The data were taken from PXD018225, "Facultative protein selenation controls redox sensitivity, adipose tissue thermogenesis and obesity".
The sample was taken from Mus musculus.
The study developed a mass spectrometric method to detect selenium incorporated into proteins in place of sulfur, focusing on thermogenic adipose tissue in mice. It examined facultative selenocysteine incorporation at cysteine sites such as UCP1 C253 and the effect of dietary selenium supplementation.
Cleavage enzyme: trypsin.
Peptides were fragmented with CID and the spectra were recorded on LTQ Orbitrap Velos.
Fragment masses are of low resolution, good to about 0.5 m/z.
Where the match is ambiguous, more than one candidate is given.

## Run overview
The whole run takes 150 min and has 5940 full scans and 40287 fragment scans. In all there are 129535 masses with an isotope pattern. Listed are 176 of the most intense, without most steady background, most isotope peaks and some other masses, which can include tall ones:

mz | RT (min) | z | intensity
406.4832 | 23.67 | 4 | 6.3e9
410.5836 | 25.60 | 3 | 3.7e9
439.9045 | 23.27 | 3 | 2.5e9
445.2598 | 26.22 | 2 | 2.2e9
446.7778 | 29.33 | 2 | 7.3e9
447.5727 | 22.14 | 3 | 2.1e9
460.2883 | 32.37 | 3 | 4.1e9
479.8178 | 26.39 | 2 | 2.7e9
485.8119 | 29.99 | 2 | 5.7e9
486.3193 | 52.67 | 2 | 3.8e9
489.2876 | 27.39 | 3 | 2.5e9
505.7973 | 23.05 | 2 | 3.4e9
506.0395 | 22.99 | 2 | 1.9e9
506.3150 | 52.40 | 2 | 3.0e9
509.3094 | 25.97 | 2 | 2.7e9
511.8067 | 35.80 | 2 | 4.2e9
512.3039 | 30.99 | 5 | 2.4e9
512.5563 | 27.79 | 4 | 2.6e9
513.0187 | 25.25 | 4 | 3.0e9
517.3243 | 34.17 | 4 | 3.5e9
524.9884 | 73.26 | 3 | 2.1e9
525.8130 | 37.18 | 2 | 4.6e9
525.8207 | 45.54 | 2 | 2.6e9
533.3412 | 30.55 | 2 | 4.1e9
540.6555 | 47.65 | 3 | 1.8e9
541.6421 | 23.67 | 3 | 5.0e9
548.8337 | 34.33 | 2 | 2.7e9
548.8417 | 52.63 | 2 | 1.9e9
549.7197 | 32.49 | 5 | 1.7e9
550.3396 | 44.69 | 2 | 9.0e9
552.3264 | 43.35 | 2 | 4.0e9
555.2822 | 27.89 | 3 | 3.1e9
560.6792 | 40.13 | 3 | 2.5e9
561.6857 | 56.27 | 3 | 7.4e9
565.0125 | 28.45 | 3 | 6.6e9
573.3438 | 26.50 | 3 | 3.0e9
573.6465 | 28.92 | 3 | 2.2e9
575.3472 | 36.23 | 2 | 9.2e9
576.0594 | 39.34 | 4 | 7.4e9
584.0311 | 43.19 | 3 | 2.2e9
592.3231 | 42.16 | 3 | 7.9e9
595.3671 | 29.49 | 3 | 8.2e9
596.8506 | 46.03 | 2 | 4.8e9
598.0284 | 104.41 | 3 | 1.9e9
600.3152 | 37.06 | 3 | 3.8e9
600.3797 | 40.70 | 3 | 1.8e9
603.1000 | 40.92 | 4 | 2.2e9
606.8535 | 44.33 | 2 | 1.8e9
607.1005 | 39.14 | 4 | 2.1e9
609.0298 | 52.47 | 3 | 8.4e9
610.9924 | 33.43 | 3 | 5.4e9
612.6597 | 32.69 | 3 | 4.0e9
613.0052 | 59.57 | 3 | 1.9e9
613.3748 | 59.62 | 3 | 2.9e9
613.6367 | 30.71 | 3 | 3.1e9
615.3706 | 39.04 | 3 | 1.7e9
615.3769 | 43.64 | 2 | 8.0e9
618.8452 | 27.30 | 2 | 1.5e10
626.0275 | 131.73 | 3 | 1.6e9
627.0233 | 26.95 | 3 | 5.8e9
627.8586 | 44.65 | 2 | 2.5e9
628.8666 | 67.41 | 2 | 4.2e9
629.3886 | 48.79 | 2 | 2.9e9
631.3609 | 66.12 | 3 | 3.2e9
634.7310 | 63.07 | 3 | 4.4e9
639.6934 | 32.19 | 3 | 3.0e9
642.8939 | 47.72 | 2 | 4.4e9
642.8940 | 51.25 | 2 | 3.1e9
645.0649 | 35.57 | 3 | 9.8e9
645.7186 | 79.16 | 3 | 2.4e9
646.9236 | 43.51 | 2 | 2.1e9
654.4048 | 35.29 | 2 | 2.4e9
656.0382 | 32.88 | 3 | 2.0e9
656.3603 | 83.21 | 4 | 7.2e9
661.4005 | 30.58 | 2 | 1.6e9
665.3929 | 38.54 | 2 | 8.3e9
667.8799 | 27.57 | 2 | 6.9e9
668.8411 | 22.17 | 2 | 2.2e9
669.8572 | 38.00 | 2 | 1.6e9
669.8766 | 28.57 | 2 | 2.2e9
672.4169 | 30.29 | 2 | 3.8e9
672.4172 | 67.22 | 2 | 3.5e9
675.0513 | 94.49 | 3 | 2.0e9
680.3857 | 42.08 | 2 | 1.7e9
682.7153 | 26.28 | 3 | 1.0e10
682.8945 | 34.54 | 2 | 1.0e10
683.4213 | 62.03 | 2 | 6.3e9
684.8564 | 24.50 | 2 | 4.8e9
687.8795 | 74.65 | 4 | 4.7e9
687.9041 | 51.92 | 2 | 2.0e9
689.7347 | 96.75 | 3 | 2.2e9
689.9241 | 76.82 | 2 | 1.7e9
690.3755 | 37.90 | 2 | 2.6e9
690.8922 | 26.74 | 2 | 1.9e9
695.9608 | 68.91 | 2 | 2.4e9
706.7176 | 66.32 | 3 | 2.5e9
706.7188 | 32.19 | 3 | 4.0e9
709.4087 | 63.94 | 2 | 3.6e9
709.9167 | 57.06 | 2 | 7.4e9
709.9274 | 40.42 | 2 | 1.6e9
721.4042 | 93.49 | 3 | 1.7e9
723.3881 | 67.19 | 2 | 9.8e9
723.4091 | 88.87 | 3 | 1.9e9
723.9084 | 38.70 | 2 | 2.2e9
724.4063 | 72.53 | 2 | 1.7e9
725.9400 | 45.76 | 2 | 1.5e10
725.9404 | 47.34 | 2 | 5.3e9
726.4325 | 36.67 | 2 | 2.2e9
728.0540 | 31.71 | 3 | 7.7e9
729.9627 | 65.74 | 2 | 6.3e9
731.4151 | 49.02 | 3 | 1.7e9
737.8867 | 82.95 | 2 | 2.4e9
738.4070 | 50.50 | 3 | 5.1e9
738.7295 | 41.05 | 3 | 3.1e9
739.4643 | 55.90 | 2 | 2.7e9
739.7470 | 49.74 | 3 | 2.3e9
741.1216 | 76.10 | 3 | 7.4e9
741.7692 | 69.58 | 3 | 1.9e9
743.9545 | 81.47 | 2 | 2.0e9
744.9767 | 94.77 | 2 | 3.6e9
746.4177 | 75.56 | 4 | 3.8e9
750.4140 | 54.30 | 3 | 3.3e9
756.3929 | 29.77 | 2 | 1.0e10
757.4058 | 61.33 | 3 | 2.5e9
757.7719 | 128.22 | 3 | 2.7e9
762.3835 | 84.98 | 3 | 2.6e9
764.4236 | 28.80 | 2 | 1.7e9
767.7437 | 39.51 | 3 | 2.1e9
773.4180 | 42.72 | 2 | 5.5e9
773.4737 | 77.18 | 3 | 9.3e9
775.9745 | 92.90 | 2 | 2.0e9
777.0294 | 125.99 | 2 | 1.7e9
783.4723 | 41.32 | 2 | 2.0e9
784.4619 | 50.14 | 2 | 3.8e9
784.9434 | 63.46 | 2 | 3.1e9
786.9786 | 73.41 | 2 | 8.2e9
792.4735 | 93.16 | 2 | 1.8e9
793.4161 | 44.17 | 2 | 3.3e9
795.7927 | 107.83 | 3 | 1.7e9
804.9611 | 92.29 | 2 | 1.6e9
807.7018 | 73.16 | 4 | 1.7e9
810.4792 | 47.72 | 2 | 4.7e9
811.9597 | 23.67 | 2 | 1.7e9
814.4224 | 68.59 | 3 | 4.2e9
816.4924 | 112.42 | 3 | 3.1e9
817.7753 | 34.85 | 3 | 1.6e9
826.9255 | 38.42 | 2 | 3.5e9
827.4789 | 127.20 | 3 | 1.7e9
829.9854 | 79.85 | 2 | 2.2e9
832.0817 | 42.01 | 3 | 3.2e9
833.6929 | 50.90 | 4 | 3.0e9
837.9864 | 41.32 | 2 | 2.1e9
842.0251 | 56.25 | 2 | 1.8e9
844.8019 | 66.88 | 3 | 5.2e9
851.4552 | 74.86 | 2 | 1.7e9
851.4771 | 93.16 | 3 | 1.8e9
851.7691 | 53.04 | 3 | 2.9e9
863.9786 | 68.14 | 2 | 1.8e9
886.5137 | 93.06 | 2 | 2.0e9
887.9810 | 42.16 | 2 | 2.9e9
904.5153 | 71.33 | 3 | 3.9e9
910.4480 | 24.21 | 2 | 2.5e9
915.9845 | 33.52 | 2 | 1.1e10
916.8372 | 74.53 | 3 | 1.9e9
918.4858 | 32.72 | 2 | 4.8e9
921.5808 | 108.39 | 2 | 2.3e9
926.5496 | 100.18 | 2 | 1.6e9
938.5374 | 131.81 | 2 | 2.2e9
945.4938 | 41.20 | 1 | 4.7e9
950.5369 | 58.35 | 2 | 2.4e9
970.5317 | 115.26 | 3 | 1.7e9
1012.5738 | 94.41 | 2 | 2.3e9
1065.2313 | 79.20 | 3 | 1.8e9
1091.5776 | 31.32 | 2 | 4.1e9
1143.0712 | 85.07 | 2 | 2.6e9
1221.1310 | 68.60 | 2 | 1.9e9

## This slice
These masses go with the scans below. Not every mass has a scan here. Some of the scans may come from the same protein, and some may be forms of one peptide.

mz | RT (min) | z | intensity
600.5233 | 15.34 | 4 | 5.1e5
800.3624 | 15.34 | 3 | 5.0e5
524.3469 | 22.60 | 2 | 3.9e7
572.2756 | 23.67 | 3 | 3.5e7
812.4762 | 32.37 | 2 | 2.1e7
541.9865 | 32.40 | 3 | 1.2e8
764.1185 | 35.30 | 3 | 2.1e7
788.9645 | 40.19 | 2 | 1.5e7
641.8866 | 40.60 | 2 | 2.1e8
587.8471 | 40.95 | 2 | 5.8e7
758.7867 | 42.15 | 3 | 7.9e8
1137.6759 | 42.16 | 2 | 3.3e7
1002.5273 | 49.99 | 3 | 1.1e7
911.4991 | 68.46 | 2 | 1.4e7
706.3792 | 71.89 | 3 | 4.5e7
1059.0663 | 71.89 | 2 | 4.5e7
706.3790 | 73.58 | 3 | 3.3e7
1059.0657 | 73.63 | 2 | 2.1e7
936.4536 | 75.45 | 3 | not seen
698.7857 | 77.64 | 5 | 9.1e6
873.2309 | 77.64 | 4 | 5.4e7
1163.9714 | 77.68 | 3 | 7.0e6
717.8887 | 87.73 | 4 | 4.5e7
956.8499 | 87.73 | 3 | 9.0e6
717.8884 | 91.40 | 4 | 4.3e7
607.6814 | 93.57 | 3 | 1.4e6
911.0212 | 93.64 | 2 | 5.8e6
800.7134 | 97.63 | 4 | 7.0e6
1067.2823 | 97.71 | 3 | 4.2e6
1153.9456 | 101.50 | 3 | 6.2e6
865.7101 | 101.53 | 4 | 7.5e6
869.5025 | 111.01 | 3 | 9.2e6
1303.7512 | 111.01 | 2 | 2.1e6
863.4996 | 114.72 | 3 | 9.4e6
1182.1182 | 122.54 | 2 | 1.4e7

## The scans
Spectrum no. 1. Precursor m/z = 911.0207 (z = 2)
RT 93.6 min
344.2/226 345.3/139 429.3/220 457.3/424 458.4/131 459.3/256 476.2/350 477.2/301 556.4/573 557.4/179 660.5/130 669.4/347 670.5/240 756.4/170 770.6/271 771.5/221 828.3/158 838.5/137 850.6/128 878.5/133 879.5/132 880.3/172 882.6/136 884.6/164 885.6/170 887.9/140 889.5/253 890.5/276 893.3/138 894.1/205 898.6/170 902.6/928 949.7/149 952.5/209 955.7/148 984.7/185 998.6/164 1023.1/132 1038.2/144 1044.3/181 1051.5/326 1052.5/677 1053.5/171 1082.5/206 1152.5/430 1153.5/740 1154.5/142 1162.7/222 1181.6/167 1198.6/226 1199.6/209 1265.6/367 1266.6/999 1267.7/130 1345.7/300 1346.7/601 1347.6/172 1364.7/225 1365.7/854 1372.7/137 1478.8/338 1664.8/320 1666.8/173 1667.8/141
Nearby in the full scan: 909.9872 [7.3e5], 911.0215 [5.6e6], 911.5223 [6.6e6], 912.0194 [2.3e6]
Peaks accounted for: y4 at 476.2 | y10 at 1051.5 | y11 +T at 1152.5 | y12 +L at 1265.6 | y13 +V at 1364.7 | b1 +[TMT6plex]-N at 344.2 | b2 +I at 457.3 | b3 +V at 556.4 | b4 +L at 669.4 | b5 +T at 770.6 | b7 +GG at 884.6 | b8 +N at 998.6 | b10 +SL at 1198.6 | b11 +F at 1345.7 | y4-NH3 at 459.3 | b10-NH3 at 1181.6 | a2 at 429.3 | b2 M+1 at 458.4 | b3 M+1 at 557.4 | b10 M+1 at 1199.6
Candidate peptides:
1. [TMT6plex]-NIVLTGGNSLFPGFR (99%)
From: Actin-related protein 6 (Actr6, Q9D864)

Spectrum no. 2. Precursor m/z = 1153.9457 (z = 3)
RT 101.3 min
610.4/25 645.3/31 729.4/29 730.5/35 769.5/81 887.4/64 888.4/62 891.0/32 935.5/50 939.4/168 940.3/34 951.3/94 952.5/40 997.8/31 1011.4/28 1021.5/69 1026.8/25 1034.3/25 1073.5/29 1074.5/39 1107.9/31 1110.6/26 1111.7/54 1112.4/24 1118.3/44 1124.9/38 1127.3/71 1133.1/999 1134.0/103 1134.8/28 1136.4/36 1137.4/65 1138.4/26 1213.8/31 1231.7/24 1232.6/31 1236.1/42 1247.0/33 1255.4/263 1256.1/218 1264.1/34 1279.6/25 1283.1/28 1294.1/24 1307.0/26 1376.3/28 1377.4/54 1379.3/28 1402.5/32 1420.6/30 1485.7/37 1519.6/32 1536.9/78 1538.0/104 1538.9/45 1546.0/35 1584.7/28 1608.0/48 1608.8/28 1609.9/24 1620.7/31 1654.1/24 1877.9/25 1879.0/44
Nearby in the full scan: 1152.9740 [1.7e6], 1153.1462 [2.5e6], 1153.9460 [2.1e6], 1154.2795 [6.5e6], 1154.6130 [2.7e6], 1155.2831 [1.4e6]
Peaks accounted for: y9 at 935.5 | y12 +PFK[TMT6plex] at 1536.9 | y13 +A at 1608.0 | y16 2+ +PTA at 939.4 | y21 2+ at 1255.4 | b6 at 951.3 | b7 +W at 1137.4 | b10 +PSV at 1420.6 | b10-H2O at 1402.5 | b6 M+1 at 952.5 | b7 M+1 at 1138.4
Candidate peptides:
1. [TMT6plex]-M[Oxidation]DTDQDWPSVYPTAAPFK[TMT6plex]PSAVPLPVR (90%)
From: Small ribosomal subunit protein mS35 (Mrps35, Q8BJZ4)

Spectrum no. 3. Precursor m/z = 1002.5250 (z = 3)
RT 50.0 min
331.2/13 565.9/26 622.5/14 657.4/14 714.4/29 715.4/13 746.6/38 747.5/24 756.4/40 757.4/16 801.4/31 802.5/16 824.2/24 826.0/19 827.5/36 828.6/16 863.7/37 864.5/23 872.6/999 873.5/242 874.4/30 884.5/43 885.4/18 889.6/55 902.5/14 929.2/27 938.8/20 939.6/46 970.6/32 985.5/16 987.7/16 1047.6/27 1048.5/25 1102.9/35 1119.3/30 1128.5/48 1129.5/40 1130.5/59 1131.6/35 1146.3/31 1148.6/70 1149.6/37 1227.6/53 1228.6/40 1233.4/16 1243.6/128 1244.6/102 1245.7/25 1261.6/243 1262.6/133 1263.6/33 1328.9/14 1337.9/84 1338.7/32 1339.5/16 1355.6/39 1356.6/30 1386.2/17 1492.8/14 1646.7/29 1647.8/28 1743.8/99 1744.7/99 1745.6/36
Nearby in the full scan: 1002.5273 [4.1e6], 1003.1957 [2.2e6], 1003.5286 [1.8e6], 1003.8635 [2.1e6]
Peaks accounted for: y6 at 714.4 | y7 +S at 801.4 | y9 +C[Nethylmaleimide]V at 1128.5 | y10 +V at 1227.6 | y11 +Q at 1355.6 | y12 +H at 1492.8 | y14 +PG at 1646.7 | y15 +P at 1743.8 | y15 2+ at 872.6 | y16 2+ +I at 929.2 | y24 2+ at 1337.9 | b1 +[TMT6plex]-T at 331.2 | b4 +PQT at 657.4 | b5 +V at 756.4 | b6 +A at 827.5 | b7 +G at 884.5 | b8 +Y at 1047.6 | b9 +T at 1148.6 | b10 +I at 1261.6 | b15 2+ at 889.6 | b19 2+ at 1146.3 | y17-H2O 2+ at 970.6 | b9-H2O at 1130.5 | b10-H2O at 1243.6 | y6 M+1 at 715.4 | b5 M+1 at 757.4 | y7 M+1 at 802.5 | b6 M+1 at 828.6 | b7 M+1 at 885.4 | y9 M+1 at 1129.5 | b9 M+1 at 1149.6 | y10 M+1 at 1228.6 | b10 M+1 at 1262.6 | y11 M+1 at 1356.6 | y14 M+1 at 1647.8 | y15 M+1 at 1744.7
Candidate peptides:
1. [TMT6plex]-TPQTVAGYTIPPGHQVC[Nethylmaleimide]VSPTVNQR with an M+1 precursor (35%)
2. [TMT6plex]-TPQTVAGYTIPPGHQ[Deamidated]VC[Nethylmaleimide]VSPTVNQR (15%)
From: Lanosterol 14-alpha demethylase (Cyp51a1, Q8K0C4), if the peptide is right

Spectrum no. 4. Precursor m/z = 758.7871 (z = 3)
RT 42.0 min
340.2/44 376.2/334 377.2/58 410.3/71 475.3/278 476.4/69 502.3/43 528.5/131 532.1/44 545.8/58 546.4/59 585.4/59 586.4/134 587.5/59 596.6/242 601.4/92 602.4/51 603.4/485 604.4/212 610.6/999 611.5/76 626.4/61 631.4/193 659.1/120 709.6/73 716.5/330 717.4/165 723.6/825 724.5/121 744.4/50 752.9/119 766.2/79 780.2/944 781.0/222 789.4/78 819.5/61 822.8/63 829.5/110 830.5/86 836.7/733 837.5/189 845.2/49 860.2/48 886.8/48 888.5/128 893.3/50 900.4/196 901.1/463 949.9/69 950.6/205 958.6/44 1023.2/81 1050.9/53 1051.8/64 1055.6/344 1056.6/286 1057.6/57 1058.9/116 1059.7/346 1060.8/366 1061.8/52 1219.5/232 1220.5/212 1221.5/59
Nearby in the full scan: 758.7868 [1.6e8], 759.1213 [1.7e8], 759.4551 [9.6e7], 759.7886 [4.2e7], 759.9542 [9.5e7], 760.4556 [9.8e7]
Peaks accounted for: y1 +K[TMT6plex] at 376.2 | y2 +V at 475.3 | y3 +Q at 603.4 | y4 +I at 716.5 | y5 +L at 829.5 | y6 +E at 958.6 | y7 +P at 1055.6 | y7 2+ at 528.5 | b3 +[TMT6plex]-TK[TMT6plex]M at 819.5 | b3 2+ at 410.3 | b5 2+ +PS at 502.3 | b6 2+ +S at 545.8 | b7 +E at 1219.5 | b7 2+ at 610.6 | b8 2+ +P at 659.1 | b9 2+ +E at 723.6 | b10 2+ +L at 780.2 | b11 2+ +I at 836.7 | b12 2+ +Q at 900.4 | y3-H2O at 585.4 | y3-NH3 at 586.4 | b7-H2O 2+ at 601.4 | precursor-H2O 3+ at 752.9 | y1 M+1 at 377.2 | y2 M+1 at 476.4 | y3-NH3 M+1 at 587.5 | y3 M+1 at 604.4 | y4 M+1 at 717.4 | y7 M+1 at 1056.6 | b7 M+1 at 1220.5
Candidate peptides:
1. [TMT6plex]-TK[TMT6plex]MPSSEPELIQVK[TMT6plex] (99%)
From: Amino acid transporter (Slc1a5, Q3UFR4)

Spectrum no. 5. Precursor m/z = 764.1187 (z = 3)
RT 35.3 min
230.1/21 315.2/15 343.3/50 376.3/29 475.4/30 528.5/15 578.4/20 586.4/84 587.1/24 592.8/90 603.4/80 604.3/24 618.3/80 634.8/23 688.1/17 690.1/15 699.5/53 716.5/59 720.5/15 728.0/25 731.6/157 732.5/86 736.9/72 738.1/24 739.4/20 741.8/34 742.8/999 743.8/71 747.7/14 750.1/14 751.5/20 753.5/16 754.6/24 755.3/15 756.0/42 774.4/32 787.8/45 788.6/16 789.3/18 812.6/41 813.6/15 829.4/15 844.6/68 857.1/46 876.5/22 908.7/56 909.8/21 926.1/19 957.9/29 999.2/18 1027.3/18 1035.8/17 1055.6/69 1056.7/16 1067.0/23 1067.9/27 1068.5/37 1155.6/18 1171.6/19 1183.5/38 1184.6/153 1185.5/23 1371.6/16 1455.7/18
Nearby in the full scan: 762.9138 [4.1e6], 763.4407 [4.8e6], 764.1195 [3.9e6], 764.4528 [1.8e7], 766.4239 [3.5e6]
Relative to scan 4, this peptide measures about 15.99 Da heavier. Shared peaks include that scan's y1, y2, y3, y4 and y7. Moved by the same mass, divided by the ion's charge: scan 4's b7 2+ to 618.3, b9 2+ to 731.6, b10 2+ to 787.8, b11 2+ to 844.6, b12 2+ to 908.7.
Peaks accounted for: y1 +K[TMT6plex] at 376.3 | y2 +V at 475.4 | y3 +Q at 603.4 | y4 +I at 716.5 | y7 +PEL at 1055.6 | y8 +E at 1184.6 | y8 2+ at 592.8 | b7 2+ at 618.3 | b9 2+ +PE at 731.6 | b10 2+ +L at 787.8 | b11 2+ +I at 844.6 | b12 2+ +Q at 908.7 | b13 2+ +V at 957.9 | y3-NH3 at 586.4 | y4-NH3 at 699.5 | y5-NH3 at 812.6 | y3 M+1 at 604.3 | y5-NH3 M+1 at 813.6 | y7 M+1 at 1056.7 | y8 M+1 at 1185.5
Candidate peptides:
1. [TMT6plex]-TK[TMT6plex]M[Oxidation]PSSEPELIQVK[TMT6plex] (99%)
From: Amino acid transporter (Slc1a5, Q3UFR4)

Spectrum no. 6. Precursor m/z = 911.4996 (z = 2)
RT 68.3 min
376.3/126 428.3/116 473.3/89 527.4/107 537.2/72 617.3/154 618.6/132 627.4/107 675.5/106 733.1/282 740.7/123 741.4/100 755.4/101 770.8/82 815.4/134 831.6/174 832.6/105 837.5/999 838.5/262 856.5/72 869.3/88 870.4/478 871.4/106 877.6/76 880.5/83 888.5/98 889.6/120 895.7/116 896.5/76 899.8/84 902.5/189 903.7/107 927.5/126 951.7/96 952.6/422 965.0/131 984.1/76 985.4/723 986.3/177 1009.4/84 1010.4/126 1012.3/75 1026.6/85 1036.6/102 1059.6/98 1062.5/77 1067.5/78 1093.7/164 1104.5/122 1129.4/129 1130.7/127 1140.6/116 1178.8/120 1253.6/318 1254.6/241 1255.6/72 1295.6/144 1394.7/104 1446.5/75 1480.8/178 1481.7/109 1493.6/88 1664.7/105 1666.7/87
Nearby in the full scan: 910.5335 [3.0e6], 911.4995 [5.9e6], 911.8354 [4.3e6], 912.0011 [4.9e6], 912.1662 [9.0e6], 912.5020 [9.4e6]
Peaks accounted for: y1 +K[TMT6plex] at 376.3 | y6 at 837.5 | y7 +N[Deamidated] at 952.6 | y8 +D at 1067.5 | y9 +C[Nethylmaleimide] at 1295.6 | y10 +V at 1394.7 | y11 +V at 1493.6 | b2 +[TMT6plex]-VV at 428.3 | b3 +V at 527.4 | b4 +C[Nethylmaleimide] at 755.4 | b5 +D at 870.4 | b6 +N[Deamidated] at 985.4 | b11 at 1446.5 | precursor-H2O 2+ at 902.5 | y6 M+1 at 838.5 | b5 M+1 at 871.4 | b6 M+1 at 986.3
Candidate peptides:
1. [TMT6plex]-VVVC[Nethylmaleimide]DN[Deamidated]GTGFVK[TMT6plex] (98%)
From: Actin-related protein 2 (Actr2, P61161)

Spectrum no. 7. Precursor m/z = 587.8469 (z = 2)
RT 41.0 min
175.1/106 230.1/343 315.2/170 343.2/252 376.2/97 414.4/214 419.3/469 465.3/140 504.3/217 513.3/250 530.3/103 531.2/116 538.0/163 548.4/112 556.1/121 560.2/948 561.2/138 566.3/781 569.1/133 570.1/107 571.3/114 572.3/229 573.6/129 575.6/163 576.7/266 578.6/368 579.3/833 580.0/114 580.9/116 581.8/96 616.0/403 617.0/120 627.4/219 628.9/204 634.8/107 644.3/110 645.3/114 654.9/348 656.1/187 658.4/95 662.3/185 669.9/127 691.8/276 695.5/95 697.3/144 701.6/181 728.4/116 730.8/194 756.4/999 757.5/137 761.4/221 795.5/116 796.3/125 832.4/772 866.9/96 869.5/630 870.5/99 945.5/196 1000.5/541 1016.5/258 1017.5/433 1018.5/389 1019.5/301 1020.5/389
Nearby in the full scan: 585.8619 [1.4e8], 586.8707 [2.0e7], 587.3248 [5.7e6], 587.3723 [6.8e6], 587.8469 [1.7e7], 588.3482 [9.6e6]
Peaks accounted for: y1 +R at 175.1 | y3 +LM at 419.3 | y4 +E at 548.4 | y5 +N at 662.3 | y6 +V at 761.4 | y7 +A at 832.4 | b1 +[TMT6plex]-I at 343.2 | b2 +A at 414.4 | b3 +V at 513.3 | b4 +N at 627.4 | b5 +E at 756.4 | b6 +L at 869.5 | b7 +M at 1000.5 | y4-H2O at 530.3 | y4-NH3 at 531.2 | y5-H2O at 644.3 | y5-NH3 at 645.3 | a1 at 315.2 | a5 at 728.4 | precursor-H2O 2+ at 579.3 | b5 M+1 at 757.5 | b6 M+1 at 870.5
Candidate peptides:
1. [TMT6plex]-IAVNELMR (99%)
From: UDP-glucose:glycoprotein glucosyltransferase 1 (Uggt2, E9Q4X2)

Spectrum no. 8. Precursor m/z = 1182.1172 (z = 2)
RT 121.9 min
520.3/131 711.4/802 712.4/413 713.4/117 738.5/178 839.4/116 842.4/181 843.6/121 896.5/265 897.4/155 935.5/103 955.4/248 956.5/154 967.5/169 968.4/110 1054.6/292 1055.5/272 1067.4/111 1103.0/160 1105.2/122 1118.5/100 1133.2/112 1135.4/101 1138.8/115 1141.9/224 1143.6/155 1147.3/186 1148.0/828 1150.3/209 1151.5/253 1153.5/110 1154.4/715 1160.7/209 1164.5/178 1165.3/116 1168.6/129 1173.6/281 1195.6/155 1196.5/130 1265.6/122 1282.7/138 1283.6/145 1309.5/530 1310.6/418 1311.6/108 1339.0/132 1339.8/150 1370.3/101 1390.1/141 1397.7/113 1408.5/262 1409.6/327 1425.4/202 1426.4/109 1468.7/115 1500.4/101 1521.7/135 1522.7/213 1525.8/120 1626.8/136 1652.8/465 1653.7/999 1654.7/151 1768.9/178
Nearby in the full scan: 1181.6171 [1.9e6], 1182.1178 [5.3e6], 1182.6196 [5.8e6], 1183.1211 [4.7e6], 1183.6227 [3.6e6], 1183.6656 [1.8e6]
Peaks accounted for: y3 +SGK[TMT6plex] at 520.3 | y5 +SM at 738.5 | y6 +T at 839.4 | y7 +G at 896.5 | y8 +A at 967.5 | y9 +C[Nethylmaleimide] at 1195.6 | y10 +N at 1309.5 | y11 +V at 1408.5 | y12 +L at 1521.7 | y13 +M at 1652.8 | b5 at 711.4 | b6 +M at 842.4 | b7 +L at 955.4 | b8 +V at 1054.6 | b9 +N at 1168.6 | b5 M+1 at 712.4 | b6 M+1 at 843.6 | y7 M+1 at 897.4 | b7 M+1 at 956.5 | y8 M+1 at 968.4 | y9 M+1 at 1196.5 | y10 M+1 at 1310.6
Candidate peptides:
1. [TMT6plex]-LGPVDMLVNC[Nethylmaleimide]AGTSMSGK[TMT6plex] (99%)
From: 3-ketodihydrosphingosine reductase (Kdsr, Q6GV12)

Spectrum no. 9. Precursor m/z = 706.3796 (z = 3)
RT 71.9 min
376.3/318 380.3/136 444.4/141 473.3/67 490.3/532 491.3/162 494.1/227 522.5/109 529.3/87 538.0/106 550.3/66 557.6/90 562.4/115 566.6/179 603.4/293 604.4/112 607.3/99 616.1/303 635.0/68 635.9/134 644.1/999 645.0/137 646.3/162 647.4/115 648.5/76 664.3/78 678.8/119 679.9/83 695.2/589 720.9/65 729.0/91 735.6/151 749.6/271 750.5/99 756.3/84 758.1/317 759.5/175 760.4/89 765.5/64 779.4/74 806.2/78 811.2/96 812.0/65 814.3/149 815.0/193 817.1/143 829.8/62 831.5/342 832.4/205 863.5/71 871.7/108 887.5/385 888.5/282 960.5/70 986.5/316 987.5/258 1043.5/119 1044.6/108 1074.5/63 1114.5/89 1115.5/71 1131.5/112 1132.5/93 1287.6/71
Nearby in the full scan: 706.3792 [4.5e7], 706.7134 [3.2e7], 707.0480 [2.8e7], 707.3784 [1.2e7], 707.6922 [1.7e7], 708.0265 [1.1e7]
Peaks accounted for: y1 +K[TMT6plex] at 376.3 | y2 +N at 490.3 | y3 +L at 603.4 | y4 +C[Nethylmaleimide] at 831.5 | y5 +E at 960.5 | y6 +N at 1074.5 | y6 2+ at 538.0 | y7 +G at 1131.5 | y7 2+ at 566.6 | y8 2+ +V at 616.1 | b4 at 646.3 | b5 +L at 759.5 | b6 +Q at 887.5 | b7 +V at 986.5 | b7 2+ at 494.1 | b8 +G at 1043.5 | b8 2+ at 522.5 | b10 2+ +NE at 644.1 | b11 2+ +C[Nethylmaleimide] at 758.1 | b12 2+ +L at 814.3 | b13 2+ +N at 871.7 | y2-NH3 at 473.3 | b10-H2O 2+ at 635.0 | y2 M+1 at 491.3 | y3 M+1 at 604.4 | b5 M+1 at 760.4 | y4 M+1 at 832.4 | b6 M+1 at 888.5 | y7 M+1 at 1132.5
Candidate peptides:
1. [TMT6plex]-VMEGLQVGNEC[Nethylmaleimide]LNK[TMT6plex] (99%)
From: Charged multivesicular body protein 6 (Chmp6, P0C0A3)

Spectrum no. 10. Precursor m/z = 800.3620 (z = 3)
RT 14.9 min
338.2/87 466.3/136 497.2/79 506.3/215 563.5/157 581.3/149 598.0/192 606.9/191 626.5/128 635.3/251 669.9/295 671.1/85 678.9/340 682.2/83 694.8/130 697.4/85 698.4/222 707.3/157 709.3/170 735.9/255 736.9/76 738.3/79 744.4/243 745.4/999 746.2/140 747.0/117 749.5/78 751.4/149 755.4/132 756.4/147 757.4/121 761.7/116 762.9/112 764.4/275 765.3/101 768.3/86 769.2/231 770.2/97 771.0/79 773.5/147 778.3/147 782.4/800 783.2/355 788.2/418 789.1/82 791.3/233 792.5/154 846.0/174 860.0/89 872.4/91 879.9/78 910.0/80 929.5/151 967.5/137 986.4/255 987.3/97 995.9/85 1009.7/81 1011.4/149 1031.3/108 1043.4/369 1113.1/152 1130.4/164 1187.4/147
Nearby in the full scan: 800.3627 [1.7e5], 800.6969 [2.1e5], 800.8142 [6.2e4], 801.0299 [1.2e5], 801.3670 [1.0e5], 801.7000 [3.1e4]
Peaks accounted for: y2 +YR at 338.2 | y4 +GA at 466.3 | y5 +D at 581.3 | y6 +Q at 709.3 | y7 +Y at 872.4 | y8 +G at 929.5 | y9 +G at 986.4 | y10 +G at 1043.4 | y11 +S at 1130.4 | y12 +G at 1187.4 | y15 2+ +GGS at 694.8 | b7 at 1011.4 | b7 2+ at 506.3 | b9 2+ +GG at 563.5 | b10 2+ +S at 606.9 | b11 2+ +G at 635.3 | b12 2+ +S at 678.9 | b13 2+ +G at 707.3 | b14 2+ +G at 735.9 | b15 2+ +G at 764.4 | b16 2+ +Y at 846.0 | b17 2+ +Q at 910.0 | b18 2+ +D at 967.5 | b19 2+ +G at 995.9 | b20 2+ +A at 1031.3 | b21 2+ +Y at 1113.1 | b5-NH3 at 778.3 | b11-H2O 2+ at 626.5 | b15-H2O 2+ at 755.4 | y9 M+1 at 987.3
Candidate peptides:
1. [TMT6plex]-HQGGWTDGGSGSGGGYQDGAYR (99%)
From: Protein FAM98A (Fam98a, Q3TJZ6)

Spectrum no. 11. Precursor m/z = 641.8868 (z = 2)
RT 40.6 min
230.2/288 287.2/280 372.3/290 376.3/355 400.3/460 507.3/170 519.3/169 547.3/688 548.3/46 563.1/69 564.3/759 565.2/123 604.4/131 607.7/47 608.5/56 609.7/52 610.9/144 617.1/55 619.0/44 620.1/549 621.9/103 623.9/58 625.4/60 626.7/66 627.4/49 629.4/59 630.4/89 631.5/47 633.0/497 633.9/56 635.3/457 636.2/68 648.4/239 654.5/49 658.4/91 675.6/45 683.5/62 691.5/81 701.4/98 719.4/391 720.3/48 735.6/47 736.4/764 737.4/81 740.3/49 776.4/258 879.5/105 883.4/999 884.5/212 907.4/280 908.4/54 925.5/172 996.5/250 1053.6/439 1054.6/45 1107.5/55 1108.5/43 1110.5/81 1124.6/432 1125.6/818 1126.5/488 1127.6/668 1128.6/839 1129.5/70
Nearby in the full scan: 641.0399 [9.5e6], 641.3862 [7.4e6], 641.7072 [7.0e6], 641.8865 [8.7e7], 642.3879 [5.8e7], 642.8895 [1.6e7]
Peaks accounted for: y1 +K[TMT6plex] at 376.3 | y2 +M at 507.3 | y3 +G at 564.3 | y4 +A at 635.3 | y5 +T at 736.4 | y6 +F at 883.4 | y7 +L at 996.5 | b1 +[TMT6plex]-G at 287.2 | b2 +L at 400.3 | b3 +F at 547.3 | b4 +T at 648.4 | b5 +A at 719.4 | b6 +G at 776.4 | b7 +M at 907.4 | b4-H2O at 630.4 | b5-H2O at 701.4 | a2 at 372.3 | a3 at 519.3 | a7 at 879.5 | precursor-H2O 2+ at 633.0 | b3 M+1 at 548.3 | y3 M+1 at 565.2 | b4-H2O M+1 at 631.5 | y4 M+1 at 636.2 | b5 M+1 at 720.3 | y5 M+1 at 737.4 | y6 M+1 at 884.5 | b7 M+1 at 908.4
Candidate peptides:
1. [TMT6plex]-GLFTAGMK[TMT6plex] (99%)
From: Phosphatidate cytidylyltransferase, mitochondrial (Tamm41, Q3TUH1)

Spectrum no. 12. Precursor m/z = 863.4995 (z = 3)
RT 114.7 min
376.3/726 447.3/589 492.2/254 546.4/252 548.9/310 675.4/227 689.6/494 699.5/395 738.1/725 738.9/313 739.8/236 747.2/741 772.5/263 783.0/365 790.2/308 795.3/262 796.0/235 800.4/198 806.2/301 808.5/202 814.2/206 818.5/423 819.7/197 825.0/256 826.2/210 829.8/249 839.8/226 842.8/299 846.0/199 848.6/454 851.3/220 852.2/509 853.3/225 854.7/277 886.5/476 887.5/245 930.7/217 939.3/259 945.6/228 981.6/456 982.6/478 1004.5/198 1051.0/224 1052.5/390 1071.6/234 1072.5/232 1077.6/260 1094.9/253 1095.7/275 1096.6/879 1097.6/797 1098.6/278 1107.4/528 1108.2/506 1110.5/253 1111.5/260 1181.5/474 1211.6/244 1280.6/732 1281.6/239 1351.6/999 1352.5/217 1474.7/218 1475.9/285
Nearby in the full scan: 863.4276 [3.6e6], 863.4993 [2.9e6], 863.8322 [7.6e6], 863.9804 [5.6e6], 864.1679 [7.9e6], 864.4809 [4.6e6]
Peaks accounted for: y1 +K[TMT6plex] at 376.3 | y4 +PLL at 699.5 | y7 +E[Dehydrated]GN at 981.6 | y8 +E at 1110.5 | y9 +T at 1211.6 | y12 2+ +PLA at 747.2 | y14 2+ +PL at 852.2 | b5 at 772.5 | b6 +N at 886.5 | b8 +PL at 1096.6 | b11 2+ +PLA at 689.6 | b16 2+ at 945.6 | b18 2+ +PL at 1051.0 | b19 2+ +L at 1107.4 | y12-NH3 at 1475.9 | b6 M+1 at 887.5
Candidate peptides:
1. [TMT6plex]-NEVSLNPLPLATEE[Dehydrated]GNPLLK[TMT6plex] (20%)
2. [TMT6plex]-NEVSLNPLPLATE[Dehydrated]EGNPLLK[TMT6plex] (15%)
From: Amino acid transporter (Slc1a5, Q3UFR4), if the peptide is right

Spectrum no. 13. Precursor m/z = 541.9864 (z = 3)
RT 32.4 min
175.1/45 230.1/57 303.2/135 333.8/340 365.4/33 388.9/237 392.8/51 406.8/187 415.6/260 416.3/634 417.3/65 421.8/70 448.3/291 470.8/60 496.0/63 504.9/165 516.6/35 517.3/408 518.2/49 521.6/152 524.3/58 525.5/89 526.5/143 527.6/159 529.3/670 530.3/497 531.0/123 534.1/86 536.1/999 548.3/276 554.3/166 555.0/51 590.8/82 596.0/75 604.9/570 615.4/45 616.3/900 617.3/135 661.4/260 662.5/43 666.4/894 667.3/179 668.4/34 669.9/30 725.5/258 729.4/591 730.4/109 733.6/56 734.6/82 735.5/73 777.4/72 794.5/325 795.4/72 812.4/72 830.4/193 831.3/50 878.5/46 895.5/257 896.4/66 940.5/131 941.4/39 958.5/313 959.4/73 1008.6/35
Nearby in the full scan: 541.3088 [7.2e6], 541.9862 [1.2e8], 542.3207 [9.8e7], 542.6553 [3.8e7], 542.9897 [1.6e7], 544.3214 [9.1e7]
Peaks accounted for: y1 +R at 175.1 | y2 +Q at 303.2 | y3 +L at 416.3 | y4 +L at 529.3 | y5 +H at 666.4 | y5 2+ at 333.8 | y6 +Q at 794.5 | y7 +T at 895.5 | y7 2+ at 448.3 | y8 +L at 1008.6 | y8 2+ at 504.9 | y9 2+ +V at 554.3 | b3 +[TMT6plex]-ASE at 517.3 | b4 +V at 616.3 | b5 +L at 729.4 | b6 +T at 830.4 | b6 2+ at 415.6 | b7 +Q at 958.5 | b8 2+ +H at 548.3 | b9 2+ +L at 604.9 | b10 2+ +L at 661.4 | b11 2+ +Q at 725.5 | y6-NH3 at 777.4 | y7-NH3 at 878.5 | b6-H2O 2+ at 406.8 | b7-H2O 2+ at 470.8 | precursor-H2O 3+ at 536.1 | y3 M+1 at 417.3 | b3 M+1 at 518.2 | b4 M+1 at 617.3 | y5 M+1 at 667.3 | b5 M+1 at 730.4 | y6 M+1 at 795.4 | b6 M+1 at 831.3 | y7 M+1 at 896.4 | b7 M+1 at 959.4
Candidate peptides:
1. [TMT6plex]-ASEVLTQHLLQR (99%)
From: Uncharacterized protein C15orf61 homolog (Q0VG49)

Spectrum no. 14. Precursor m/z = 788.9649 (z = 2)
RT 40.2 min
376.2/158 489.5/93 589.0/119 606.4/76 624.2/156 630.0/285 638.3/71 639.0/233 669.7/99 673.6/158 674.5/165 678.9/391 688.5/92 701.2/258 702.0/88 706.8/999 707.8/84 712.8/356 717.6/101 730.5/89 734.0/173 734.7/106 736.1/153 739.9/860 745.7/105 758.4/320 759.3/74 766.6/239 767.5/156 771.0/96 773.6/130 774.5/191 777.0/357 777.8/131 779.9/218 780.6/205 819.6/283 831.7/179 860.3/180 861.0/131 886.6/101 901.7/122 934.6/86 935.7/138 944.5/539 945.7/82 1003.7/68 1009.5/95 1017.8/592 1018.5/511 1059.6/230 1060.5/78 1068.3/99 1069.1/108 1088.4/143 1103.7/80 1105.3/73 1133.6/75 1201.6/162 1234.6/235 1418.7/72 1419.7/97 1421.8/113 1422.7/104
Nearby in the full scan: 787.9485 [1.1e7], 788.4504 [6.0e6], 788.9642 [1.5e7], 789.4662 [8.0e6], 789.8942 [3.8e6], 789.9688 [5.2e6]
Peaks accounted for: y1 +K[TMT6plex] at 376.2 | y2 +I at 489.5 | y4 +QA at 688.5 | y5 +M at 819.6 | y6 +D at 934.6 | y8 +AQ at 1133.6 | y9 +T at 1234.6 | b5 at 758.4 | b7 +MQ at 1017.8 | b8 +A at 1088.4 | b9 +I at 1201.6 | precursor-H2O 2+ at 779.9 | b5 M+1 at 759.3
Candidate peptides:
1. [TMT6plex]-LTAQDMQAIK[TMT6plex] (99%)
From: Peroxisome assembly protein 12 (Pex12, Q8VC48)

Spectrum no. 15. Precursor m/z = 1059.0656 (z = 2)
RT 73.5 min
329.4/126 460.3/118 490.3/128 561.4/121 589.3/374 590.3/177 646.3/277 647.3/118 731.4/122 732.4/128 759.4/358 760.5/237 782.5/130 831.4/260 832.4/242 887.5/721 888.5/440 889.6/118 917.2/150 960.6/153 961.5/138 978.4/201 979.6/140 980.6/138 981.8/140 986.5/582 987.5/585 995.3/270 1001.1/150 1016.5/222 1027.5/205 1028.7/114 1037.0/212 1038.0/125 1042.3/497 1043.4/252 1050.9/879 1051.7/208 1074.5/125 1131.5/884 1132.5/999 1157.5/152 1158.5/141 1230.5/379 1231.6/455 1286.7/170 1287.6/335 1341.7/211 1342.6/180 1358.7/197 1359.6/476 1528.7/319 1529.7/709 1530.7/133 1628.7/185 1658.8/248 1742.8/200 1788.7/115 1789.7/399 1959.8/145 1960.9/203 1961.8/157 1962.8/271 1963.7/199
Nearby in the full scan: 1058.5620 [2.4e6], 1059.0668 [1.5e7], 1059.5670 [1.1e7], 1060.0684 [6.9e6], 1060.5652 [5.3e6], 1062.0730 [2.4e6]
Same neutral mass as scan 9, in a different charge state, but 2 min later. The peaks in common include that scan's b5, b6, b7, y2, y4, y5, y6 and y7.
Peaks accounted for: y2 +NK[TMT6plex] at 490.3 | y4 +C[Nethylmaleimide]L at 831.4 | y5 +E at 960.6 | y6 +N at 1074.5 | y7 +G at 1131.5 | y8 +V at 1230.5 | y9 +Q at 1358.7 | y11 +GL at 1528.7 | b1 +[TMT6plex]-V at 329.4 | b2 +M at 460.3 | b3 +E at 589.3 | b4 +G at 646.3 | b5 +L at 759.4 | b6 +Q at 887.5 | b7 +V at 986.5 | b9 +GN at 1157.5 | b10 +E at 1286.7 | y9-NH3 at 1341.7 | a3 at 561.4 | a5 at 731.4 | precursor-NH3 2+ at 1050.9 | b3 M+1 at 590.3 | b4 M+1 at 647.3 | b6 M+1 at 888.5 | y9-NH3 M+1 at 1342.6
Candidate peptides:
1. [TMT6plex]-VMEGLQVGNEC[Nethylmaleimide]LNK[TMT6plex] (99%)
From: Charged multivesicular body protein 6 (Chmp6, P0C0A3)

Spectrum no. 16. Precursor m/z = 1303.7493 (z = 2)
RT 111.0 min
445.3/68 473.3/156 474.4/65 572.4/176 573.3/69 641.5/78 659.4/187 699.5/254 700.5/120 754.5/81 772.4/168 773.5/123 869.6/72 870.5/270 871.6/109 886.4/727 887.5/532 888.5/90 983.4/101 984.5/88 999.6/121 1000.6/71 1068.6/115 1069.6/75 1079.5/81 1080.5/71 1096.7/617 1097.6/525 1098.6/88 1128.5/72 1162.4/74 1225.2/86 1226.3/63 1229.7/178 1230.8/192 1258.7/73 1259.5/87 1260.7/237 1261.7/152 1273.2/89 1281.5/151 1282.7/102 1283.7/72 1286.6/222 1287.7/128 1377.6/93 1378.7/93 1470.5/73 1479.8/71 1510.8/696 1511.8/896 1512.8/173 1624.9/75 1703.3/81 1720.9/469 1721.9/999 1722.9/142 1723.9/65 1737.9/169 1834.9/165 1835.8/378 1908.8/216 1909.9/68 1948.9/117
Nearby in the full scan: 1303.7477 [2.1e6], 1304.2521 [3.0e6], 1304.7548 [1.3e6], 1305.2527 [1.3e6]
Peaks accounted for: y4 at 699.5 | y6 +GN at 870.5 | y7 +E at 999.6 | y8 +E at 1128.5 | y9 +T at 1229.7 | y12 +PLA at 1510.8 | y14 +PL at 1720.9 | y15 +N at 1834.9 | b2 +[TMT6plex]-NE at 473.3 | b3 +V at 572.4 | b4 +S at 659.4 | b5 +L at 772.4 | b6 +N at 886.4 | b8 +PL at 1096.7 | b4-H2O at 641.5 | b5-H2O at 754.5 | b6-NH3 at 869.6 | b8-NH3 at 1079.5 | a2 at 445.3 | a8 at 1068.6 | b2 M+1 at 474.4 | b3 M+1 at 573.3 | y4 M+1 at 700.5 | y6 M+1 at 871.6 | b6 M+1 at 887.5 | y7 M+1 at 1000.6 | b8 M+1 at 1097.6
Candidate peptides:
1. [TMT6plex]-NEVSLNPLPLATEEGNPLLK[TMT6plex] (99%)
From: Amino acid transporter (Slc1a5, Q3UFR4)

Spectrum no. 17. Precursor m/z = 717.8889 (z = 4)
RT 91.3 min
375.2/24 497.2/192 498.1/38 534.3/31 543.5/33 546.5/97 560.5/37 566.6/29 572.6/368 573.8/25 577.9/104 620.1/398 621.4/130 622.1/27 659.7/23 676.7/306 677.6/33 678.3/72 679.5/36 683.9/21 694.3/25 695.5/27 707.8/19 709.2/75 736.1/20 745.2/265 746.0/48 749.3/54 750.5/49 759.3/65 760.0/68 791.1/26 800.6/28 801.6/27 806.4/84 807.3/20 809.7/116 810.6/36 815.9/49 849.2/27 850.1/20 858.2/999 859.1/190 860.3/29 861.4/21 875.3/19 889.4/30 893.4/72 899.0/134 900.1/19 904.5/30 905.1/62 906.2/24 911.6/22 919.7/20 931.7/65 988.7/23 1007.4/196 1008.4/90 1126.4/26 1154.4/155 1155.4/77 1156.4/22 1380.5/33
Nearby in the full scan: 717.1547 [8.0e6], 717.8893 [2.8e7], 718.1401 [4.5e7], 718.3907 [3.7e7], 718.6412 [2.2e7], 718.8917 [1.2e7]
Peaks accounted for: y10 2+ at 546.5 | y11 2+ +F at 620.1 | y12 2+ +I at 676.7 | y13 2+ +H at 745.2 | y14 2+ +E at 809.7 | y15 2+ +P at 858.2 | y15 3+ at 572.6 | y16 2+ +F at 931.7 | y16 3+ at 621.4 | y17 2+ +N at 988.7 | b3 +[TMT6plex]-C[Nethylmaleimide]GY at 678.3 | b4 +A at 749.3 | b5 +G at 806.4 | b6 +S at 893.4 | b7 +N at 1007.4 | b8 +F at 1154.4 | b8 2+ at 577.9 | b10 +PE at 1380.5 | b11 2+ +H at 759.3 | b12 2+ +I at 815.9 | b13 2+ +F at 889.4 | b22 3+ at 899.0 | b6-H2O at 875.3 | b2-H2O or y13 3+ at 497.2 | b3 M+1 at 679.5 | b5 M+1 at 807.3 | b7 M+1 at 1008.4 | b8 M+1 at 1155.4
Candidate peptides:
1. [TMT6plex]-C[Nethylmaleimide]GYAGSNFPEHIFPALVGRPIIR (99%)
From: Actin-related protein 2 (Actr2, P61161)

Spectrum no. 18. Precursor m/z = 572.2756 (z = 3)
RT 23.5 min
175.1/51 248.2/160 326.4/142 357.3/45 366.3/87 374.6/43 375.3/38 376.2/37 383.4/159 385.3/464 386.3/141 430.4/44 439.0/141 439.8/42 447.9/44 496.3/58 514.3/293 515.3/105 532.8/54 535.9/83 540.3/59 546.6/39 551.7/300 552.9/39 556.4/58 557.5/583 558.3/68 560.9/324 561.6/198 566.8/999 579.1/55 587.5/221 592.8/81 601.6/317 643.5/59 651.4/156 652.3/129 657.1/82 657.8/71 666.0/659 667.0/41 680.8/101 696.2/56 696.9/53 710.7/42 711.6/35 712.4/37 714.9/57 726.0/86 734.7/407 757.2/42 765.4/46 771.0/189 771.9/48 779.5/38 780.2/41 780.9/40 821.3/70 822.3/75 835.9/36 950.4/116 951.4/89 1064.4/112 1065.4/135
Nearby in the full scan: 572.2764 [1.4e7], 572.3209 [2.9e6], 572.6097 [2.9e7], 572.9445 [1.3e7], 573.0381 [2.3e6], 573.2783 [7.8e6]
Peaks accounted for: y1 +R at 175.1 | y3 +PL at 385.3 | y4 +E at 514.3 | y5 +H at 651.4 | y5 2+ at 326.4 | y6 +N at 765.4 | y6 2+ at 383.4 | y7 2+ +E at 447.9 | b4 at 821.3 | b5 +E at 950.4 | b6 +N at 1064.4 | b6 2+ at 532.8 | b7 2+ +H at 601.6 | b8 2+ +E at 666.0 | b10 2+ +PL at 771.0 | y4-H2O at 496.3 | y3 M+1 at 386.3 | y4 M+1 at 515.3 | b5 M+1 at 951.4
Candidate peptides:
1. [TMT6plex]-C[Nethylmaleimide]FSEENHEPLR (99%)
From: Vacuolar protein sorting-associated protein 35 (Vps35, Q9EQH3)

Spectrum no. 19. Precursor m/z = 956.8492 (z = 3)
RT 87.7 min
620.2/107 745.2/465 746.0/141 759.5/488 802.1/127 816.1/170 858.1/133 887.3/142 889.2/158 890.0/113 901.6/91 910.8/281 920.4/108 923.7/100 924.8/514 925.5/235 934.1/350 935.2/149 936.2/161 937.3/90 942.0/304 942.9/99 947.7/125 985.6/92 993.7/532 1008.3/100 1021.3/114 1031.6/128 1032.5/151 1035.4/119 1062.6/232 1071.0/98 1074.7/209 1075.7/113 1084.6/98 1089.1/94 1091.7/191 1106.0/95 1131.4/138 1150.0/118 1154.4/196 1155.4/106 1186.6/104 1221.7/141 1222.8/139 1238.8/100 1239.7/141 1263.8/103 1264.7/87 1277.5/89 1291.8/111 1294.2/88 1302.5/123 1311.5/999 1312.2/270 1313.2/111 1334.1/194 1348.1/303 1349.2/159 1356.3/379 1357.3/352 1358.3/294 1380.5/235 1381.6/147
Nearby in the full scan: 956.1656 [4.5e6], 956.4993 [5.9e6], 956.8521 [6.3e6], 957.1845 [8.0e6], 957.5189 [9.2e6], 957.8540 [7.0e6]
The same neutral mass as scan 17, at another charge, but 4 min earlier. Shared peaks include that scan's b8, b10, b11 2+, b12 2+, y13 2+ and y15 2+.
Peaks accounted for: y8 at 923.7 | y10 +PA at 1091.7 | y11 +F at 1238.8 | y13 2+ +HI at 745.2 | y15 2+ +PE at 858.1 | b8 at 1154.4 | b10 +PE at 1380.5 | b11 2+ +H at 759.5 | b12 2+ +I at 816.1 | b22 2+ at 1348.1 | y10-NH3 at 1074.7 | y10-NH3 M+1 at 1075.7 | b8 M+1 at 1155.4 | b10 M+1 at 1381.6
Candidate peptides:
1. [TMT6plex]-C[Nethylmaleimide]GYAGSNFPEHIFPALVGRPIIR (90%)
From: Actin-related protein 2 (Actr2, P61161)

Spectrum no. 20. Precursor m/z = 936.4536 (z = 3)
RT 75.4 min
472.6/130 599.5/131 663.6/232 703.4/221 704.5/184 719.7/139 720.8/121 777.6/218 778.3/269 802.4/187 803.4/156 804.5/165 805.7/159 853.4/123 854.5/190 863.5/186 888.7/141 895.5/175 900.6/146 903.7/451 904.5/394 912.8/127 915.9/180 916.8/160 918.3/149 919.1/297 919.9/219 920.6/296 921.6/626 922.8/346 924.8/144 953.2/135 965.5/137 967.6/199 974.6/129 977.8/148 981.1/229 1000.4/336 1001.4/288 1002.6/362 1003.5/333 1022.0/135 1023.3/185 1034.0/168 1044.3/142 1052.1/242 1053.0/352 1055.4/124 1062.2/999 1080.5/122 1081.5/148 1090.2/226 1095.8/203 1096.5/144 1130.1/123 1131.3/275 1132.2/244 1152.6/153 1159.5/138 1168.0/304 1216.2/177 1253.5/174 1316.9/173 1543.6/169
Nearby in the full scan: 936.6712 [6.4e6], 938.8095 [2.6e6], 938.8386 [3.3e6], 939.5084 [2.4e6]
Peaks accounted for: y7 at 703.4 | y8 +V at 802.4 | y9 +Y at 965.5 | y10 +D at 1080.5 | y17 2+ at 903.7 | b4 at 853.4 | b5 +F at 1000.4 | b8 2+ +PVE at 663.6 | b9 2+ +I at 719.7 | b12 2+ +DTA at 863.5 | b14 2+ +DY at 1002.6 | b15 2+ +V at 1052.1 | b16 2+ +S at 1095.8 | b18 2+ +SG at 1168.0 | b19 2+ +P at 1216.2 | b17-H2O 2+ at 1130.1 | b10 2+ or y21-H2O 3+ at 777.6
Candidate peptides:
1. [TMT6plex]-C[Nethylmaleimide]EEHFPVEIDTADYVSSGPSIR with an M+2 precursor (99%)
From: Small ribosomal subunit protein mS35 (Mrps35, Q8BJZ4)

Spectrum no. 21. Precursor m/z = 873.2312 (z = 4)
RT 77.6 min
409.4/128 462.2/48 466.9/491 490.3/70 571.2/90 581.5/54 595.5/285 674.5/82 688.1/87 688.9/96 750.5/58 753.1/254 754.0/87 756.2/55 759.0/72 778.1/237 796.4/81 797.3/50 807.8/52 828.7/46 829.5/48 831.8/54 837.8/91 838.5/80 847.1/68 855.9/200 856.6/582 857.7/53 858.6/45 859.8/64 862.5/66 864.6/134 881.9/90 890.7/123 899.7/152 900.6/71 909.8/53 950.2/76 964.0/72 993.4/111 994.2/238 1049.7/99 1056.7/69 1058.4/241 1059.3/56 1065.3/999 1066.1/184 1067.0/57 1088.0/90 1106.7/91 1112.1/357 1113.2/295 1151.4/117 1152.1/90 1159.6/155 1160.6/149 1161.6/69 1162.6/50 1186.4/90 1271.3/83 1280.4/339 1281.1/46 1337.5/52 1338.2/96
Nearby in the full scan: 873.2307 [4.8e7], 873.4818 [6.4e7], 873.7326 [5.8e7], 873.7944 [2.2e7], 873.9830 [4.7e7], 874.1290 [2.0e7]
Peaks accounted for: y8 at 862.5 | y11 +PTV at 1159.6 | y12 2+ +K[TMT6plex] at 759.0 | y13 2+ +P at 807.8 | y14 2+ +P at 855.9 | y14 3+ at 571.2 | y15 2+ +S at 899.7 | y16 2+ +T at 950.2 | y17 2+ +S at 993.4 | y18 2+ +E at 1058.4 | y19 2+ +W at 1151.4 | y22 2+ +DQE at 1337.5 | b3 2+ +[TMT6plex]-DK[TMT6plex]D at 409.4 | b4 2+ +D at 466.9 | b6 2+ +QE at 595.5 | b8 2+ +WE at 753.1 | b9 2+ +S at 796.4 | a2 at 674.5 | b11 2+ or y15-H2O 2+ at 890.7
Candidate peptides:
1. [TMT6plex]-DK[TMT6plex]DDQEWESTSPPK[TMT6plex]PTVFISGVIAR (99%)
From: Death-associated protein 1 (Dap, Q91XC8)

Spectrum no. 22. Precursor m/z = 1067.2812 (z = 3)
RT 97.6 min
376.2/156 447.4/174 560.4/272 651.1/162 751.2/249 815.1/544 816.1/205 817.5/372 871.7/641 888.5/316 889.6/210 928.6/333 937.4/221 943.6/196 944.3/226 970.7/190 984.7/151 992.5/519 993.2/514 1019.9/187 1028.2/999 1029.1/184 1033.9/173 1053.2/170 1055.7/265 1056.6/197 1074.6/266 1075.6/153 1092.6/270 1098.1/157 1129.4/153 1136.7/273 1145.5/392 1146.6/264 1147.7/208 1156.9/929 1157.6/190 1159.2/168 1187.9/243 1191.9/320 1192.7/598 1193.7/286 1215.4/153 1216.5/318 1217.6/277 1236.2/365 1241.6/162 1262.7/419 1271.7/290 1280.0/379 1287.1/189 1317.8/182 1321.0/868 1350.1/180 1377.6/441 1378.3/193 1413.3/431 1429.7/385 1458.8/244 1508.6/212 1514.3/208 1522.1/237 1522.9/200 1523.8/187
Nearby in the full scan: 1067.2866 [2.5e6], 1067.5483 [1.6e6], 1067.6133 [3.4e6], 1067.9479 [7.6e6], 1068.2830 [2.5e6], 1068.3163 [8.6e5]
Peaks accounted for: y1 +K[TMT6plex] at 376.2 | y2 +A at 447.4 | y3 +L at 560.4 | y6 +SAV at 817.5 | y7 +A at 888.5 | y9 +GE at 1074.6 | y10 +A at 1145.5 | y11 +A at 1216.5 | y13 +NQ at 1458.8 | y18 2+ at 1129.4 | y24 2+ at 1429.7 | b7 at 943.6 | b8 2+ +K[TMT6plex] at 651.1 | b10 2+ +AE at 751.2 | b11 2+ +Q at 815.1 | b12 2+ +I at 871.7 | b13 2+ +N at 928.6 | b14 2+ +Q at 992.5 | b15 2+ +A at 1028.2 | b18 2+ +AGE at 1156.9 | b19 2+ +A at 1191.9 | b22 2+ +SAV at 1321.0 | b23 2+ +L at 1377.6 | y7 M+1 at 889.6 | y9 M+1 at 1075.6 | y10 M+1 at 1146.6 | y11 M+1 at 1217.6
Candidate peptides:
1. [TMT6plex]-ILASEAEK[TMT6plex]AEQINQAAGEASAVLAK[TMT6plex] (99%)
From: Stomatin-like protein 2, mitochondrial (Stoml2, Q99JB2)

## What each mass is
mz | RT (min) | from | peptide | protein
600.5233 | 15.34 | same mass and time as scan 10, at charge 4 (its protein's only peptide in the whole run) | [TMT6plex]-HQGGWTDGGSGSGGGYQDGAYR | Fam98a (rests on one peptide)
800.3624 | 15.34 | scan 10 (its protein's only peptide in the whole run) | [TMT6plex]-HQGGWTDGGSGSGGGYQDGAYR | Fam98a (rests on one peptide)
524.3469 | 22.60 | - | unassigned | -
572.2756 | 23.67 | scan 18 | [TMT6plex]-C[Nethylmaleimide]FSEENHEPLR | Vps35
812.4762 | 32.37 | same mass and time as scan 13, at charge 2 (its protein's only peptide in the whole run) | [TMT6plex]-ASEVLTQHLLQR | Uncharacterized protein C15orf61 homolog (Q0VG49) (rests on one peptide)
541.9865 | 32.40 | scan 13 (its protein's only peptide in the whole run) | [TMT6plex]-ASEVLTQHLLQR | Uncharacterized protein C15orf61 homolog (Q0VG49) (rests on one peptide)
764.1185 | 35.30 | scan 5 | [TMT6plex]-TK[TMT6plex]M[Oxidation]PSSEPELIQVK[TMT6plex] | Slc1a5
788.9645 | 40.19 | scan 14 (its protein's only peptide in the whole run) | [TMT6plex]-LTAQDMQAIK[TMT6plex] | Pex12 (rests on one peptide)
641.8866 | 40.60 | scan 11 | [TMT6plex]-GLFTAGMK[TMT6plex] | Tamm41
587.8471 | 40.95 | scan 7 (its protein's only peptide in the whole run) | [TMT6plex]-IAVNELMR | Uggt2 (rests on one peptide)
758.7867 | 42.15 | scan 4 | [TMT6plex]-TK[TMT6plex]MPSSEPELIQVK[TMT6plex] | Slc1a5
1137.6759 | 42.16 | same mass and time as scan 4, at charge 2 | [TMT6plex]-TK[TMT6plex]MPSSEPELIQVK[TMT6plex] | Slc1a5
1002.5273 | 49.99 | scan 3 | [TMT6plex]-TPQTVAGYTIPPGHQVC[Nethylmaleimide]VSPTVNQR with an M+1 precursor (only a guess) | Cyp51a1, if the peptide is right
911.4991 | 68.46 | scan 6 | [TMT6plex]-VVVC[Nethylmaleimide]DN[Deamidated]GTGFVK[TMT6plex] | Actr2
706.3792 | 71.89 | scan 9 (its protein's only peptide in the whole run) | [TMT6plex]-VMEGLQVGNEC[Nethylmaleimide]LNK[TMT6plex] | Chmp6 (rests on one peptide)
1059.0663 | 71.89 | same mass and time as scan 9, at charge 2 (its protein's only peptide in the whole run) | [TMT6plex]-VMEGLQVGNEC[Nethylmaleimide]LNK[TMT6plex] | Chmp6 (rests on one peptide)
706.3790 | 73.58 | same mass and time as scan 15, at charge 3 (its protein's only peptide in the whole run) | [TMT6plex]-VMEGLQVGNEC[Nethylmaleimide]LNK[TMT6plex] | Chmp6 (rests on one peptide)
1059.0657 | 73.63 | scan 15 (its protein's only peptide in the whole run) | [TMT6plex]-VMEGLQVGNEC[Nethylmaleimide]LNK[TMT6plex] | Chmp6 (rests on one peptide)
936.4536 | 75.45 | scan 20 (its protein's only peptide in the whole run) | [TMT6plex]-C[Nethylmaleimide]EEHFPVEIDTADYVSSGPSIR with an M+2 precursor | Mrps35 (rests on one peptide)
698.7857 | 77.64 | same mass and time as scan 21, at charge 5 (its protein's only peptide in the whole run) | [TMT6plex]-DK[TMT6plex]DDQEWESTSPPK[TMT6plex]PTVFISGVIAR | Dap (rests on one peptide)
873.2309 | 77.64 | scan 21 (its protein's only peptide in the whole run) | [TMT6plex]-DK[TMT6plex]DDQEWESTSPPK[TMT6plex]PTVFISGVIAR | Dap (rests on one peptide)
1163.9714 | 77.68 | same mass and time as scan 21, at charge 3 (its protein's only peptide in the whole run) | [TMT6plex]-DK[TMT6plex]DDQEWESTSPPK[TMT6plex]PTVFISGVIAR | Dap (rests on one peptide)
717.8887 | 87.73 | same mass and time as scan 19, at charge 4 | [TMT6plex]-C[Nethylmaleimide]GYAGSNFPEHIFPALVGRPIIR | Actr2
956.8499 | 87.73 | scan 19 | [TMT6plex]-C[Nethylmaleimide]GYAGSNFPEHIFPALVGRPIIR | Actr2
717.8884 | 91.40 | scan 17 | [TMT6plex]-C[Nethylmaleimide]GYAGSNFPEHIFPALVGRPIIR | Actr2
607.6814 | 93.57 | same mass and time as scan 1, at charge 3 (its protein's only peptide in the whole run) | [TMT6plex]-NIVLTGGNSLFPGFR | Actr6 (rests on one peptide)
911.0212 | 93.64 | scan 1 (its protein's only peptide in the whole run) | [TMT6plex]-NIVLTGGNSLFPGFR | Actr6 (rests on one peptide)
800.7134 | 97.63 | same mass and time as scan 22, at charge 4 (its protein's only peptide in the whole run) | [TMT6plex]-ILASEAEK[TMT6plex]AEQINQAAGEASAVLAK[TMT6plex] | Stoml2 (rests on one peptide)
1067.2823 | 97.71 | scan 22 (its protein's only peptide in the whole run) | [TMT6plex]-ILASEAEK[TMT6plex]AEQINQAAGEASAVLAK[TMT6plex] | Stoml2 (rests on one peptide)
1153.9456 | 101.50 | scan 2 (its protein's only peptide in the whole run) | [TMT6plex]-M[Oxidation]DTDQDWPSVYPTAAPFK[TMT6plex]PSAVPLPVR | Mrps35 (rests on one peptide)
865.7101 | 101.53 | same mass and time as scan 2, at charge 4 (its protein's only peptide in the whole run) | [TMT6plex]-M[Oxidation]DTDQDWPSVYPTAAPFK[TMT6plex]PSAVPLPVR | Mrps35 (rests on one peptide)
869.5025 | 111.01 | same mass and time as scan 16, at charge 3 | [TMT6plex]-NEVSLNPLPLATEEGNPLLK[TMT6plex] | Slc1a5
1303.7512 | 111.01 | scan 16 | [TMT6plex]-NEVSLNPLPLATEEGNPLLK[TMT6plex] | Slc1a5
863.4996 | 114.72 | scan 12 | [TMT6plex]-NEVSLNPLPLATEE[Dehydrated]GNPLLK[TMT6plex] (only a guess) | Slc1a5, if the peptide is right
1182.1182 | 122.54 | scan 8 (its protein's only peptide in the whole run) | [TMT6plex]-LGPVDMLVNC[Nethylmaleimide]AGTSMSGK[TMT6plex] | Kdsr (rests on one peptide)

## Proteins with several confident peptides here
- Scans 2 and 20: 2 peptides of Small ribosomal subunit protein mS35 (Mrps35, Q8BJZ4). These scans cover residues 57-83 and 140-161 of its 320 residues.
- Scans 4, 5 and 16: 2 peptides of Amino acid transporter (Slc1a5, Q3UFR4). These scans cover residues 503-536 of its 555 residues. Scan 12 may belong here too.
- Scans 6, 17 and 19: 2 peptides of Actin-related protein 2 (Actr2, P61161). These scans cover residues 8-42 of its 394 residues.